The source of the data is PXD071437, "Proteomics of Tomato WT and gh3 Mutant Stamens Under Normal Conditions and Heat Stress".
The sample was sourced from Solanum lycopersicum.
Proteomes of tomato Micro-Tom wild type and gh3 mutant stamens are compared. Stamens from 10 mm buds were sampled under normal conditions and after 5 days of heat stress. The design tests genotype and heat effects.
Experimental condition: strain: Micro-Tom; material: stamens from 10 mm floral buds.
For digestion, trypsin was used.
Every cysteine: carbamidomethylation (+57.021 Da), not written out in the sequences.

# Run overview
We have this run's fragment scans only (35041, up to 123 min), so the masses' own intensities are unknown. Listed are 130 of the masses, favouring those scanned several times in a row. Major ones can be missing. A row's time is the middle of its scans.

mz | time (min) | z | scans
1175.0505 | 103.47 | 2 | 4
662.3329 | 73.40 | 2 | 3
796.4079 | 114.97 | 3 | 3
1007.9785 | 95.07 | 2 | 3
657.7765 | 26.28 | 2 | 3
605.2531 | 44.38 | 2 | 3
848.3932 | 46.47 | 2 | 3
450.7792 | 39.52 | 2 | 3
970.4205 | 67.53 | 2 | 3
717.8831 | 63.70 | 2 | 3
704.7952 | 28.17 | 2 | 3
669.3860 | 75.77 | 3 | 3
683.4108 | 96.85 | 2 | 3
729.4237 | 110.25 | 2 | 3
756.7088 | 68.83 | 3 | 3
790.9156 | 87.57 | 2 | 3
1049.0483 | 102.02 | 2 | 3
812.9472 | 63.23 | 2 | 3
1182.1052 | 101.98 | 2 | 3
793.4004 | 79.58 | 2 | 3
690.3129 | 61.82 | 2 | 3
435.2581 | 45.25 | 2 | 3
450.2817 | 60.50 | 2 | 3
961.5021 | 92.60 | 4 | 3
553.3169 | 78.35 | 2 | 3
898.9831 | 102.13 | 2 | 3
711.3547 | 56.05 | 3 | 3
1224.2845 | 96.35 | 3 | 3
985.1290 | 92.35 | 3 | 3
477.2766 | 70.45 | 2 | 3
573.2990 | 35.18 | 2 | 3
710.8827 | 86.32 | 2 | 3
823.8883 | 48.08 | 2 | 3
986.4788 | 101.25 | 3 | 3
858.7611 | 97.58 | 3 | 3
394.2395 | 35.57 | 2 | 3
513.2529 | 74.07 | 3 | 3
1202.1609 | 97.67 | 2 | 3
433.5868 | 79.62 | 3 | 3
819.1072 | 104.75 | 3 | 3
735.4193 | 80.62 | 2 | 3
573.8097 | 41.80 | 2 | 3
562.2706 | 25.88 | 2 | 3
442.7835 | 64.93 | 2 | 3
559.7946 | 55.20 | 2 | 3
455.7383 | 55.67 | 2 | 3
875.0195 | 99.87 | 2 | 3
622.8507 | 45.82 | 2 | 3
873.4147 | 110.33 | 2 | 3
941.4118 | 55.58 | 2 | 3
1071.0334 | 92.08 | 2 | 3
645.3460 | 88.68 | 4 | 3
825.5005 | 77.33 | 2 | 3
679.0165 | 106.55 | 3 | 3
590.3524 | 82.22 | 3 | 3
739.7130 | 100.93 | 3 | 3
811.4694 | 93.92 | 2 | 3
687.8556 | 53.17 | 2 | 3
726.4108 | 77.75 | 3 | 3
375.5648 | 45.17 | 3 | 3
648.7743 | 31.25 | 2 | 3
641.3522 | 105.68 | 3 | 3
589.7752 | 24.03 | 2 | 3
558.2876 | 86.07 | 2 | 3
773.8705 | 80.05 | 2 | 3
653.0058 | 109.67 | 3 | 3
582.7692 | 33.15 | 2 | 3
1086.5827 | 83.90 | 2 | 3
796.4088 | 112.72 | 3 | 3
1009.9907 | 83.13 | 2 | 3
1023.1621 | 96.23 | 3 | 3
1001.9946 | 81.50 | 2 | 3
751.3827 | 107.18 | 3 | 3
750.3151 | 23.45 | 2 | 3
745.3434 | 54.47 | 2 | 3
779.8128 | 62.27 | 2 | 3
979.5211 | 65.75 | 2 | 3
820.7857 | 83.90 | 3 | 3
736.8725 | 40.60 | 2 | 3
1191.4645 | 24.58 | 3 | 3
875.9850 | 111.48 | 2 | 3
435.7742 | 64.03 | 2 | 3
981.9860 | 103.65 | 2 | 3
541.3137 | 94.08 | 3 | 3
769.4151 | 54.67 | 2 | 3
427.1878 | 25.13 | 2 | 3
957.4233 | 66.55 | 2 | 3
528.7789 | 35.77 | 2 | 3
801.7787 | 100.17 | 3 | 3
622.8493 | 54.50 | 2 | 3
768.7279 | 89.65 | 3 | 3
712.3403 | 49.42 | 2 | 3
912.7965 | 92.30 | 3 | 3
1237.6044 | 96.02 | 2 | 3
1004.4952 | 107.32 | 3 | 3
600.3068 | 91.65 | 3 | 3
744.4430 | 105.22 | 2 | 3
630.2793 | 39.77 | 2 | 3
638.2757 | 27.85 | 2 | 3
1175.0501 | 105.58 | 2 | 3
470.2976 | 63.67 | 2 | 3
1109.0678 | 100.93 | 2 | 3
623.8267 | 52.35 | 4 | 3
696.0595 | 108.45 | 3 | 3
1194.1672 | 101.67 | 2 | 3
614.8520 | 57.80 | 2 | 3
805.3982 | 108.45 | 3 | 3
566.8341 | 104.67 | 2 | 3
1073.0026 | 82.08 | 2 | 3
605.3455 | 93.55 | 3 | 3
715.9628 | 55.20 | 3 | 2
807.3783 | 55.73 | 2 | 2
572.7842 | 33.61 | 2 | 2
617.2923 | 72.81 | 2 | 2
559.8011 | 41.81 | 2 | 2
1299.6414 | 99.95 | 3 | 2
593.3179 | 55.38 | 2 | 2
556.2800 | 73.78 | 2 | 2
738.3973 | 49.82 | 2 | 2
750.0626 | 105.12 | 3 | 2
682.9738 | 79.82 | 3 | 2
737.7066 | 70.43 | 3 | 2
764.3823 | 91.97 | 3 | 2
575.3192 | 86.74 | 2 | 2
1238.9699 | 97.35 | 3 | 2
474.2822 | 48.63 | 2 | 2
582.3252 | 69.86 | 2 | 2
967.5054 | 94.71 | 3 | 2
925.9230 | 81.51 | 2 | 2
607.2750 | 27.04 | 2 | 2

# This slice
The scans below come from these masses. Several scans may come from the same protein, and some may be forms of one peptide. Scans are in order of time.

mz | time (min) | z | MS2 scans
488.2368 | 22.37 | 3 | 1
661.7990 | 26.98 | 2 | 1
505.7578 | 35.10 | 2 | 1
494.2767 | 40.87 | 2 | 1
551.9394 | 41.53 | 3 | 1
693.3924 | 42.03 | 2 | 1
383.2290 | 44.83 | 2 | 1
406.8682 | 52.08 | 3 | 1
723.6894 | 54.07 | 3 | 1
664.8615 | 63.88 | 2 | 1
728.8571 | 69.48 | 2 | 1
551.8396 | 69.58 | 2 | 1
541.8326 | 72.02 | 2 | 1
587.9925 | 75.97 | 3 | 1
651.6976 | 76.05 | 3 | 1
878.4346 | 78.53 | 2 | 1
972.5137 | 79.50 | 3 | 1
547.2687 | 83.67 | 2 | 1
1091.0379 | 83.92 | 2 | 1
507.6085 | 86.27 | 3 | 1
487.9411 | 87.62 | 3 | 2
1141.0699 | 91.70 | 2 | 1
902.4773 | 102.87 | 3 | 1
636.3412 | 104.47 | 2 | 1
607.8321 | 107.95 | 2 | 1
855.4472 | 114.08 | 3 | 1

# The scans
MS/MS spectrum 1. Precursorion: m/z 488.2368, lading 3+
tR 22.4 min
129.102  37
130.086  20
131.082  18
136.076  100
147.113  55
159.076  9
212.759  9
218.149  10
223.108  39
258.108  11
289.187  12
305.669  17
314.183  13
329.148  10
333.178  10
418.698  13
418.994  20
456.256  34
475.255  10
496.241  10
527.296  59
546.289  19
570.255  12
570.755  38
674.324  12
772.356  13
Sequences that fit: unknown

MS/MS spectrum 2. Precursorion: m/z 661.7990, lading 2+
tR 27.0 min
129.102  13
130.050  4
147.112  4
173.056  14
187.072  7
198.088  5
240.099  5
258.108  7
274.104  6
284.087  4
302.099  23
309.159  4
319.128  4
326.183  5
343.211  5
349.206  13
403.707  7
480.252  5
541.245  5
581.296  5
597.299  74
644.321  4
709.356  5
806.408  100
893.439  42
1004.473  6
Sequences that fit:
  DGEQSPGATMTTK	firm
Matched peaks: y(1) 147.11, y(3) 349.21, y(4) 480.25, y(5) 581.30, y(7) 709.36, y(8) 806.41, y(8)++ 403.71, y(9) 893.44, b(2) 173.06, b(3) 302.10, y(1)-H2O 129.10, y(10)-NH3 1004.47, b(3)-H2O 284.09, a(3) 274.10, internal GE 187.07, internal EQ-H2O 240.10, internal EQ 258.11

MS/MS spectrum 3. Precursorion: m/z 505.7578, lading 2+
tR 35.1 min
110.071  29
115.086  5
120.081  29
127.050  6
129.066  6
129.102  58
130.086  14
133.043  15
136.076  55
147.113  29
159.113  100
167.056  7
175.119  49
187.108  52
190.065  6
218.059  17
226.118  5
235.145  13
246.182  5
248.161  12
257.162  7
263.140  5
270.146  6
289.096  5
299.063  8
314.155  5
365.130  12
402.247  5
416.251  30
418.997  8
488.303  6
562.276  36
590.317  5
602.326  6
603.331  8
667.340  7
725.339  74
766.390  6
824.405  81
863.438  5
Sequences that fit:
  SVVYCQVR	firm
Matched peaks: y(1) 175.12, y(3) 402.25, y(4) 562.28, y(5) 725.34, y(6) 824.41, b(2) 187.11, y(2)-NH3 257.16, a(2) 159.11, internal VY-CO 235.15, internal VY 263.14, internal CQ 289.10, imm. C(cam) 133.04, imm. Y 136.08

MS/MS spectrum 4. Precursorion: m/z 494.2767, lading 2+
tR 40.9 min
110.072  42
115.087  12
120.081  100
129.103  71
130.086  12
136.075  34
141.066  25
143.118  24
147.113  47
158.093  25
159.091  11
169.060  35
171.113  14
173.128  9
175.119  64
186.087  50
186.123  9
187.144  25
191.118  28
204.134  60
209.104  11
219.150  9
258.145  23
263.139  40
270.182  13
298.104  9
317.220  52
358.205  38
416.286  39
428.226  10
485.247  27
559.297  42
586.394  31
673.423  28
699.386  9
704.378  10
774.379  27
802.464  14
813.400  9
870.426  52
Sequences that fit:
  ANESGIVLGK	firm
Matched peaks: y(1) 147.11, y(2) 204.13, y(3) 317.22, y(4) 416.29, y(6) 586.39, y(7) 673.42, y(8) 802.46, b(2) 186.09, y(1)-H2O 129.10, y(1)-NH3 130.09, y(2)-H2O 186.12, b(2)-NH3 169.06, b(3)-NH3 298.10, a(2) 158.09, internal SGI 258.15, internal GIV 270.18

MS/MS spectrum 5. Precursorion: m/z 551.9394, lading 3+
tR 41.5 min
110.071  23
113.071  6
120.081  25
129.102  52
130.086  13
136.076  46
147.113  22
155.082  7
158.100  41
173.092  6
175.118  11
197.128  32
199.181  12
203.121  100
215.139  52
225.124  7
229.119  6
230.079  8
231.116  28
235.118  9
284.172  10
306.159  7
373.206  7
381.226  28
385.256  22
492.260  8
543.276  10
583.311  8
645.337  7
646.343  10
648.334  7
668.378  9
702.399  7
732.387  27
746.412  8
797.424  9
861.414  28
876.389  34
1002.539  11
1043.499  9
Sequences that fit:
  MVEEYSGLHVQPHK	firm
Matched peaks: y(1) 147.11, y(2) 284.17, y(3) 381.23, y(6)++ 373.21, y(9) 1002.54, y(10)++ 583.31, b(2) 231.12, y(1)-H2O 129.10, y(1)-NH3 130.09, y(4)-NH3 492.26, a(2) 203.12, imm. H 110.07, imm. Y 136.08

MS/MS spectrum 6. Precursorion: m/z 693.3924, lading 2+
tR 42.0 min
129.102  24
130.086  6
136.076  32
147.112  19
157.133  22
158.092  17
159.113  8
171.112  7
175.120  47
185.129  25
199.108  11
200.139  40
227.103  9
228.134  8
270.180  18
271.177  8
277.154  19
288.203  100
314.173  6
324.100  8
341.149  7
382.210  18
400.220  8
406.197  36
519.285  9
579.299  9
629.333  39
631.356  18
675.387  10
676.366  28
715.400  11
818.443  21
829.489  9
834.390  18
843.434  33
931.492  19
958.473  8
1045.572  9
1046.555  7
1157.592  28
Sequences that fit: none found

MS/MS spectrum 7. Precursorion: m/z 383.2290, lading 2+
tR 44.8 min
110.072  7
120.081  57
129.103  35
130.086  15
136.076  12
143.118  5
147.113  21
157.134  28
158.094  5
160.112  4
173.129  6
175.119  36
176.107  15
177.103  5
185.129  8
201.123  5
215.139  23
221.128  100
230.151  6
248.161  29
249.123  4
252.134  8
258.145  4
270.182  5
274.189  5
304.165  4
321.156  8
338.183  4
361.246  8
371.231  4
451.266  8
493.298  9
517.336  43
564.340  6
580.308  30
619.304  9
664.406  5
Sequences that fit:
  TFGVLTK	fair
  TFGVITK	speculative
The sequence fits with Ile and with Leu.
Matched peaks (top candidate): y(1) 147.11, y(2) 248.16, y(3) 361.25, y(5) 517.34, y(6) 664.41, b(2) 249.12, y(1)-H2O 129.10, y(1)-NH3 130.09, y(2)-H2O 230.15, a(2) 221.13, internal LT 215.14, internal GVL 270.18, internal FGV 304.17, internal GVLT 371.23, imm. F 120.08

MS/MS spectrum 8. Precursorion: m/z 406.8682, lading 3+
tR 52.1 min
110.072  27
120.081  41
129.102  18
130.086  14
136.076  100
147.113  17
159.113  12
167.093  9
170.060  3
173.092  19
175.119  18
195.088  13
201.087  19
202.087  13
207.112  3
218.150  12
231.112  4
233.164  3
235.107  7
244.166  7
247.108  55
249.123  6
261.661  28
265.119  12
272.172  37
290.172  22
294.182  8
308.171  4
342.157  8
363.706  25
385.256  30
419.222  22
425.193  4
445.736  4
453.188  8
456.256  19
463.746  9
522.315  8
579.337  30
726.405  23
Sequences that fit:
  EYAEFGHLPR	firm
Matched peaks: y(1) 175.12, y(2) 272.17, y(3) 385.26, y(4) 522.32, y(4)++ 261.66, y(5) 579.34, y(5)++ 290.17, y(6) 726.41, y(6)++ 363.71, y(8)++ 463.75, y(7)-H2O++ 419.22, a(2) 265.12, internal GH-CO 167.09, internal AE-CO 173.09, internal GH 195.09, internal AE 201.09, internal YA-CO 207.11, internal YA 235.11, internal GHL 308.17, internal FGH 342.16, imm. H 110.07, imm. F 120.08, imm. Y 136.08

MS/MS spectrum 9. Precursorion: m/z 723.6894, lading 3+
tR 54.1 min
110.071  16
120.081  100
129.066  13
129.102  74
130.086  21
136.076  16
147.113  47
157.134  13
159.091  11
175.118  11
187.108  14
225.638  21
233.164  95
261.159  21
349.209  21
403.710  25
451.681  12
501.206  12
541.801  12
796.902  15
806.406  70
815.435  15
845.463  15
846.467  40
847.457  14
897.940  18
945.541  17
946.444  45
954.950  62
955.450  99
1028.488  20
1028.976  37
Relative to scan 2, the neutral mass is about 846.46 Da heavier. Recurring here: that scan's y(1), y(3), y(8) and y(8)++.
Sequences that fit:
  IFDTTLRDGEQSPGATMTTK	good
Matched peaks: y(1) 147.11, y(3) 349.21, y(8) 806.41, y(8)++ 403.71, y(18)++ 954.95, y(19)++ 1028.49, b(2) 261.16, b(7) 847.46, y(1)-H2O 129.10, y(1)-NH3 130.09, y(18)-NH3++ 946.44, a(2) 233.16, internal GA 129.07, imm. F 120.08, y(18)++ isotope 955.45

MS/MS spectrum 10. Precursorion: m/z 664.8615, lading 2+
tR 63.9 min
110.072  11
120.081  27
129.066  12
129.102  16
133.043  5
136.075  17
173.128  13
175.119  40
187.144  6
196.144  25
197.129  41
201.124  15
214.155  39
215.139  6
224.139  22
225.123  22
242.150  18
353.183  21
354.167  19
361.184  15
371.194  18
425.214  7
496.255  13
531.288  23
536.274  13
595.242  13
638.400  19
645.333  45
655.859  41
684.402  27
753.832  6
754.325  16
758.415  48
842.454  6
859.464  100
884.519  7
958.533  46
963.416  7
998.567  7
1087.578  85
Sequences that fit:
  QLEVTINGIGER	firm
Matched peaks: y(1) 175.12, y(3) 361.18, y(5) 531.29, y(6) 645.33, y(7) 758.42, y(8) 859.46, y(9) 958.53, y(10) 1087.58, b(2) 242.15, b(3) 371.19, b(2)-H2O 224.14, b(2)-NH3 225.12, b(3)-H2O 353.18, b(3)-NH3 354.17, a(2) 214.16, p-H2O++ 655.86, internal VT-CO 173.13, internal TI-CO 187.14, internal TI-H2O 197.13, internal VT 201.12, internal TI 215.14

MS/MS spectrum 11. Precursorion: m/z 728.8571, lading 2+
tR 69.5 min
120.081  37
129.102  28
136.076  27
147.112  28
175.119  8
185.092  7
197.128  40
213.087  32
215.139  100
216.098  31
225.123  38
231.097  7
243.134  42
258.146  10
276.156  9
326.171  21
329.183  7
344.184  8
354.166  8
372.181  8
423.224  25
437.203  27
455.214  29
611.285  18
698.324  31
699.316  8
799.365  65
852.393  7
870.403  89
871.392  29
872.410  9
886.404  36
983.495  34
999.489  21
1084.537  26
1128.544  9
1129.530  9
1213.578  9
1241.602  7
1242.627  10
Sequences that fit:
  SQLEISYFEGAGR	good
Matched peaks: y(1) 175.12, y(7) 799.37, y(8) 886.40, y(9) 999.49, y(10) 1128.54, y(11) 1241.60, b(2) 216.10, b(3) 329.18, imm. F 120.08, imm. Y 136.08
Further peaks fit a co-eluting peptide: ELETLATSGMFEK, charge 2, m/z 728.36; its peaks: y(1) 147.11, b(2) 243.13, y(2) 276.16, y(3) 423.22, y(5) 611.29, y(8) 870.40, y(10) 1084.54, y(11) 1213.58

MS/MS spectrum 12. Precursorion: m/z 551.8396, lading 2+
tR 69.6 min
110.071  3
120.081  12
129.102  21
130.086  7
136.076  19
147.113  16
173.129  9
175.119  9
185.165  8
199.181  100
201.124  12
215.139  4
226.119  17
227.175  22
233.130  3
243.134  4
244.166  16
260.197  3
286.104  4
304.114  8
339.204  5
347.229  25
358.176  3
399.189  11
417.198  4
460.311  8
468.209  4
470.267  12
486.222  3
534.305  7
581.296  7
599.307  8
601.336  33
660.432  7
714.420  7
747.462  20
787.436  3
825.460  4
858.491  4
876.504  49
Sequences that fit:
  LIESSLISIK	firm
Matched peaks: y(1) 147.11, y(2) 260.20, y(3) 347.23, y(4) 460.31, y(6) 660.43, y(7) 747.46, y(8) 876.50, b(2) 227.18, y(1)-H2O 129.10, y(1)-NH3 130.09, y(8)-H2O 858.49, a(2) 199.18, internal SL-CO 173.13, internal SL 201.12, internal IE-CO 215.14, internal IE 243.13, internal ESS-H2O 286.10, internal ESS 304.11, internal IESS 417.20

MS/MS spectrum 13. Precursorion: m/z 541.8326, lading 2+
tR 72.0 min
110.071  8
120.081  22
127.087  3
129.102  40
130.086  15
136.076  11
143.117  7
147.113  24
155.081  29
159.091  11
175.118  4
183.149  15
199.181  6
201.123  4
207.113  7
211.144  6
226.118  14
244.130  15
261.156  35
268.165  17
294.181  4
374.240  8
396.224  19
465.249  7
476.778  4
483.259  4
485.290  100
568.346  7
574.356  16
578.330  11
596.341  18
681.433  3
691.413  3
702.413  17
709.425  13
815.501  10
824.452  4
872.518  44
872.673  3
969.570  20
Sequences that fit:
  IPGLQSLINK	firm
Matched peaks: y(1) 147.11, y(2) 261.16, y(3) 374.24, y(5) 574.36, y(6) 702.41, y(7) 815.50, y(8) 872.52, y(9) 969.57, y(9)++ 485.29, b(2) 211.14, b(3) 268.17, b(6) 596.34, b(7) 709.43, y(1)-H2O 129.10, y(1)-NH3 130.09, y(2)-NH3 244.13, y(9)-NH3++ 476.78, b(6)-H2O 578.33, b(7)-H2O 691.41, a(2) 183.15, a(6) 568.35, a(7) 681.43, internal PG-CO 127.09, internal PG 155.08, internal SL 201.12, internal PGLQ 396.22, internal PGLQS 483.26

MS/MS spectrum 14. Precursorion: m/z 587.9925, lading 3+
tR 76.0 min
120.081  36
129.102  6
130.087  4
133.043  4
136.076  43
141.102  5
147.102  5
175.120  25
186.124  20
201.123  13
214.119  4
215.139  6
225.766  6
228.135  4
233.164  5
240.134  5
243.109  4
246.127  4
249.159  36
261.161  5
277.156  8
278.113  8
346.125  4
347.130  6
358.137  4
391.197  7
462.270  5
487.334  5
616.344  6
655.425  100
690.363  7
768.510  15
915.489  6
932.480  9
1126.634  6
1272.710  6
Sequences that fit:
  IYNVFDNQLPAALKR	firm
Matched peaks: y(1) 175.12, y(4) 487.33, y(6) 655.43, y(7) 768.51, y(11) 1272.71, b(2) 277.16, b(3) 391.20, a(2) 249.16, internal NV-CO 186.12, internal NV 214.12, internal PAA 240.13, internal NQ 243.11, internal YN 278.11, internal DNQ 358.14, imm. F 120.08, imm. Y 136.08

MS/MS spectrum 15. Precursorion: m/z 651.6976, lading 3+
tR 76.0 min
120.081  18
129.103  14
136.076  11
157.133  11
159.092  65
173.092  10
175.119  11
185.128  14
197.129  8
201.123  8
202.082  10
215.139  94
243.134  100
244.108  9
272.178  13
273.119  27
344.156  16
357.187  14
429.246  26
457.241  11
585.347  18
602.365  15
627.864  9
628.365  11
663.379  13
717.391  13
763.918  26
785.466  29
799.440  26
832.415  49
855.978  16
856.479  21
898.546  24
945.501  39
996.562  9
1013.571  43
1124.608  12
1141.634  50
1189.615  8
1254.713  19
Sequences that fit:
  LEIASNALQDLSLRPQGK	firm
Matched peaks: y(4) 429.25, y(5) 585.35, y(7) 785.47, y(8) 898.55, y(9) 1013.57, y(10) 1141.63, y(11) 1254.71, y(11)++ 627.86, y(12)++ 663.38, y(14)++ 763.92, y(15)++ 799.44, y(16)++ 855.98, b(2) 243.13, y(1)-H2O 129.10, y(10)-NH3 1124.61, a(2) 215.14, internal IA-CO 157.13, internal IA 185.13, internal LS 201.12, internal SN 202.08, internal ASN 273.12, internal ASNA 344.16, y(11)++ isotope 628.37, y(16)++ isotope 856.48

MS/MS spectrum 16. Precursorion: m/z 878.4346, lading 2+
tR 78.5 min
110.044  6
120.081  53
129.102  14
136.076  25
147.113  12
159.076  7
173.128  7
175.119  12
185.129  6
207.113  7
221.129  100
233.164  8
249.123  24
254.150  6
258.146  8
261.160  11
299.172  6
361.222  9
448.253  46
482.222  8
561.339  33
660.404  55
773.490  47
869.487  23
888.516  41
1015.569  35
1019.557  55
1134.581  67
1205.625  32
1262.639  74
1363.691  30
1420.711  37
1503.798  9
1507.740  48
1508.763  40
Sequences that fit:
  TFSGTGADMDIVISSVR	firm
Matched peaks: y(1) 175.12, y(3) 361.22, y(4) 448.25, y(5) 561.34, y(6) 660.40, y(7) 773.49, y(8) 888.52, y(9) 1019.56, y(10) 1134.58, y(11) 1205.63, y(12) 1262.64, y(13) 1363.69, y(14) 1420.71, y(15) 1507.74, b(2) 249.12, a(2) 221.13, internal GT 159.08, imm. F 120.08

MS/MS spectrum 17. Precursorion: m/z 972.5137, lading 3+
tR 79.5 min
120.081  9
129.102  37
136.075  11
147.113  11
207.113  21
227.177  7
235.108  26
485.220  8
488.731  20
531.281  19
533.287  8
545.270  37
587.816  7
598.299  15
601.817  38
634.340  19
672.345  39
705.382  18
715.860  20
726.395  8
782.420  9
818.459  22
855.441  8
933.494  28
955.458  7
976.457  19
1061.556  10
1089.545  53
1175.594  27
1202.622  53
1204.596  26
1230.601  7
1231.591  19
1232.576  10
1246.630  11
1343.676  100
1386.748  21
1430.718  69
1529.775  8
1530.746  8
Sequences that fit:
  AYIEKPNCIILAVSPANQDLATSDAIK	firm
Matched peaks: y(1) 147.11, y(5) 533.29, y(6) 634.34, y(7) 705.38, y(8) 818.46, y(9) 933.49, y(10) 1061.56, y(10)++ 531.28, y(11) 1175.59, y(12) 1246.63, y(13) 1343.68, y(13)++ 672.35, y(14) 1430.72, y(14)++ 715.86, y(15) 1529.78, b(2) 235.11, b(8) 976.46, b(8)++ 488.73, b(9) 1089.55, b(9)++ 545.27, b(10) 1202.62, b(10)++ 601.82, b(12) 1386.75, y(1)-H2O 129.10, a(2) 207.11, internal II 227.18, internal PNCI 485.22, internal PNCII 598.30, imm. Y 136.08

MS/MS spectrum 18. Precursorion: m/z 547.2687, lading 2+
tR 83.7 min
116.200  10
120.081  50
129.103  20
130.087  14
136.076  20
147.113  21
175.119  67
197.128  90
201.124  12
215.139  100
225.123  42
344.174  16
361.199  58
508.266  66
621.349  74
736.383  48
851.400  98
Sequences that fit:
  ELDDLFWR	firm
Matched peaks: y(1) 175.12, y(2) 361.20, y(3) 508.27, y(4) 621.35, y(5) 736.38, y(6) 851.40, y(2)-NH3 344.17, b(2)-H2O 225.12, a(2) 215.14, imm. F 120.08

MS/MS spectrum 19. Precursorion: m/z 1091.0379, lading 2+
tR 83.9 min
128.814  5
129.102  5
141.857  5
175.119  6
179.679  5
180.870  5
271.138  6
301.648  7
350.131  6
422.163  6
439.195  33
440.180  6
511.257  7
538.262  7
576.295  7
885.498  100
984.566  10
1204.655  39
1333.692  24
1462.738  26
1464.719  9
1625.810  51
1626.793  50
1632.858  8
Sequences that fit:
  EVGNGVYEEGYVPVICGLAR	good
Matched peaks: y(1) 175.12, y(5) 576.30, y(8) 885.50, y(9) 984.57, y(11) 1204.66, y(12) 1333.69, y(13) 1462.74, y(14) 1625.81, b(5)-H2O 439.20, b(5)-NH3 440.18, b(6)-H2O 538.26, internal VGN 271.14

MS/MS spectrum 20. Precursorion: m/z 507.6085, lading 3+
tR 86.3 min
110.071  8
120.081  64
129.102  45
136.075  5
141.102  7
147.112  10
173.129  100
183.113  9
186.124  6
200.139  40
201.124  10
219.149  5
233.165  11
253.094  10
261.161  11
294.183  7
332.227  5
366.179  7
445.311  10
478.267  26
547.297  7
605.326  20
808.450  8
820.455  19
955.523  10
Sequences that fit:
  SLLDHFFTDLGKK	firm
Matched peaks: y(1) 147.11, y(3) 332.23, y(4) 445.31, y(7) 808.45, y(8) 955.52, y(8)++ 478.27, b(2) 201.12, y(1)-H2O 129.10, b(2)-H2O 183.11, a(2) 173.13, internal GK 186.12, internal DH 253.09, internal LDH 366.18, imm. H 110.07, imm. F 120.08

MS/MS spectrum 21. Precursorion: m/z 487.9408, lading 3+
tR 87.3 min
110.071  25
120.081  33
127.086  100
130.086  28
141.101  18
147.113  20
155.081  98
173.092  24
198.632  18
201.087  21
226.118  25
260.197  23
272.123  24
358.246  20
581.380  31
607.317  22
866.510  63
Sequences that fit:
  GPAEAAVDAVHAILK	good
Matched peaks: y(1) 147.11, y(2) 260.20, y(5) 581.38, y(8) 866.51, b(2) 155.08, b(3) 226.12, y(1)-NH3 130.09, a(2) 127.09, internal AE-CO 173.09, internal AE 201.09, internal AEA 272.12, imm. H 110.07

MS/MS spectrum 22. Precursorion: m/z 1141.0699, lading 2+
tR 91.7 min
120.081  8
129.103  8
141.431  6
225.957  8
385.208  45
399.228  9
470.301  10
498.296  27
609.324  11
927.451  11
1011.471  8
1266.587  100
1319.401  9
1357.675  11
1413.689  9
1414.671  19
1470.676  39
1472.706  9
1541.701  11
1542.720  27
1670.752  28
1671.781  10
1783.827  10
Sequences that fit:
  LGVDIIEAGFPASSEADFESVK	good
Matched peaks: y(5) 609.32, y(9) 1011.47, y(12) 1266.59, y(14) 1470.68, y(15) 1541.70, y(16) 1670.75, y(17) 1783.83, b(4) 385.21, b(5) 498.30, b(14) 1357.68, y(1)-H2O 129.10, a(5) 470.30, imm. F 120.08

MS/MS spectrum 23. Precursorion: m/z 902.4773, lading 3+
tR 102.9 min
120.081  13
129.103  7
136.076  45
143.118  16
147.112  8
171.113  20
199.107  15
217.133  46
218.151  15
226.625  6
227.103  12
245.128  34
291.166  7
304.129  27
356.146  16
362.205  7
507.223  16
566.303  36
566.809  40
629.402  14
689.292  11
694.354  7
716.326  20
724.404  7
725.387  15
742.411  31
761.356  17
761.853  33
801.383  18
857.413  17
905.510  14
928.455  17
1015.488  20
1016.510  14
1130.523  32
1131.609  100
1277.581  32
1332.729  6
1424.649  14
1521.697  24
Sequences that fit:
  AGATTLNIPDTVGYTVPEEFGQLIAK	tentative
Matched peaks: y(1) 147.11, y(2) 218.15, y(6) 629.40, y(8) 905.51, y(10) 1131.61, y(10)++ 566.30, b(8) 742.41, y(1)-H2O 129.10, b(8)-H2O 724.40, b(8)-NH3 725.39, internal PEE 356.15, imm. F 120.08, imm. Y 136.08, y(10)++ isotope 566.81

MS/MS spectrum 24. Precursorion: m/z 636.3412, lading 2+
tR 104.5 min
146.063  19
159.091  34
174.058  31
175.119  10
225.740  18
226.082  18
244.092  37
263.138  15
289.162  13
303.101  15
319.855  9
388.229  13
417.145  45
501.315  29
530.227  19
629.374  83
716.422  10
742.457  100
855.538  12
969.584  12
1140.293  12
Sequences that fit:
  (ac)-MENLIQLVNR	firm
Matched peaks: y(1) 175.12, y(2) 289.16, y(3) 388.23, y(4) 501.32, y(5) 629.37, y(6) 742.46, y(7) 855.54, y(8) 969.58, b(1) 174.06, b(2) 303.10, b(3) 417.15, b(4) 530.23, a(1) 146.06, internal EN-H2O 226.08, internal EN 244.09

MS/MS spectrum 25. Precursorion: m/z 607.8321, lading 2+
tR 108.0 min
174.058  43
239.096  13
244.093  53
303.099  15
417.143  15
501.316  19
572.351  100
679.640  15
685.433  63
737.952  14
Sequences that fit:
  (ac)-MENLIALVNR	firm
Matched peaks: y(4) 501.32, y(5) 572.35, y(6) 685.43, b(1) 174.06, b(2) 303.10, b(3) 417.14, internal EN 244.09

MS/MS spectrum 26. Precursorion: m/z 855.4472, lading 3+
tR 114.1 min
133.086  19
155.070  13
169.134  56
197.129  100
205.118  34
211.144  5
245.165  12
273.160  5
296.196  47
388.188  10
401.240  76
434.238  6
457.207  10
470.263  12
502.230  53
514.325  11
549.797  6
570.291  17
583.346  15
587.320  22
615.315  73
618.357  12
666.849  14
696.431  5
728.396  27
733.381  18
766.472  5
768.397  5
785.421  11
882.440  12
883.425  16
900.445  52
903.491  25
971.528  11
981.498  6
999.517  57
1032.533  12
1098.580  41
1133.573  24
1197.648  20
Sequences that fit:
  VPITLLEYSMNAVTEGIDAIASTR	good
Matched peaks: y(4) 434.24, y(6) 618.36, y(7) 733.38, y(9) 903.49, y(10) 1032.53, y(11) 1133.57, b(2) 197.13, b(7) 766.47, a(2) 169.13

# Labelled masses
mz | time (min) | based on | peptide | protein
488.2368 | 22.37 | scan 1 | unknown | -
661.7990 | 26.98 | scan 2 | DGEQSPGATMTTK | 2-isopropylmalate synthase (K4C627)
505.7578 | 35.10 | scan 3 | SVVYCQVR | Phragmoplastin (A0A3Q7ELS6)
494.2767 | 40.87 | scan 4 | ANESGIVLGK | 2-isopropylmalate synthase (K4C627)
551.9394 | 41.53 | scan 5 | MVEEYSGLHVQPHK | 2-isopropylmalate synthase (K4C627)
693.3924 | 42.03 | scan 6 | unknown | -
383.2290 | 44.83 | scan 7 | TFGVLTK (I or L uncertain) | Phragmoplastin (A0A3Q7ELS6)
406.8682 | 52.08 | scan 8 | EYAEFGHLPR | Phragmoplastin (A0A3Q7ELS6)
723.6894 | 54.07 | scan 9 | IFDTTLRDGEQSPGATMTTK | 2-isopropylmalate synthase (K4C627)
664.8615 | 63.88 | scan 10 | QLEVTINGIGER | 2-isopropylmalate synthase (K4C627)
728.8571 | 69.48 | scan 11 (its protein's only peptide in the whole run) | SQLEISYFEGAGR | Uncharacterized protein (A0A3Q7EVT8) (rests on one peptide)
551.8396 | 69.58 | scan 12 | LIESSLISIK | Phragmoplastin (A0A3Q7ELS6)
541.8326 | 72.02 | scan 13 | IPGLQSLINK | Phragmoplastin (A0A3Q7ELS6)
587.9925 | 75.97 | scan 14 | IYNVFDNQLPAALKR | Phragmoplastin (A0A3Q7ELS6)
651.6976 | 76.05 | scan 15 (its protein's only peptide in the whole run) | LEIASNALQDLSLRPQGK | Prefoldin subunit 5 (A0A3Q7ES75) (rests on one peptide)
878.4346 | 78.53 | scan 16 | TFSGTGADMDIVISSVR | 2-isopropylmalate synthase (K4C627)
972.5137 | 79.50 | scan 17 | AYIEKPNCIILAVSPANQDLATSDAIK | Phragmoplastin (A0A3Q7ELS6)
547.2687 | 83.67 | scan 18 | ELDDLFWR | 2-isopropylmalate synthase (K4C627)
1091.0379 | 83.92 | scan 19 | EVGNGVYEEGYVPVICGLAR | 2-isopropylmalate synthase (K4C627)
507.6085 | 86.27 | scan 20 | SLLDHFFTDLGKK | Phragmoplastin (A0A3Q7ELS6)
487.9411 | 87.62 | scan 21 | GPAEAAVDAVHAILK | Phragmoplastin (A0A3Q7ELS6)
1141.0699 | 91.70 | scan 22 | LGVDIIEAGFPASSEADFESVK | a variant or close relative of 2-isopropylmalate synthase (K4C627)
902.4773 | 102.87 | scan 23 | AGATTLNIPDTVGYTVPEEFGQLIAK (uncertain) | 2-isopropylmalate synthase (K4C627), if the peptide is right
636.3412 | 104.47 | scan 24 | (ac)-MENLIQLVNR | Phragmoplastin (A0A3Q7ELS6)
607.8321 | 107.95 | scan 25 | (ac)-MENLIALVNR | a variant or close relative of Phragmoplastin (A0A3Q7ELS6)
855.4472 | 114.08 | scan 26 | VPITLLEYSMNAVTEGIDAIASTR | a variant or close relative of 2-isopropylmalate synthase (K4C627)

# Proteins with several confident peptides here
- Scans 2, 4, 5, 9, 10, 16, 18, 19, 22 and 26: 10 peptides of 2-isopropylmalate synthase (LOC101245066, K4C627) or of its close relatives. Scan 23 may belong here too.
- Scans 3, 7, 8, 12, 13, 14, 17, 20, 21, 24 and 25: 11 peptides of Phragmoplastin (LOC101251925, A0A3Q7ELS6) or of its close relatives.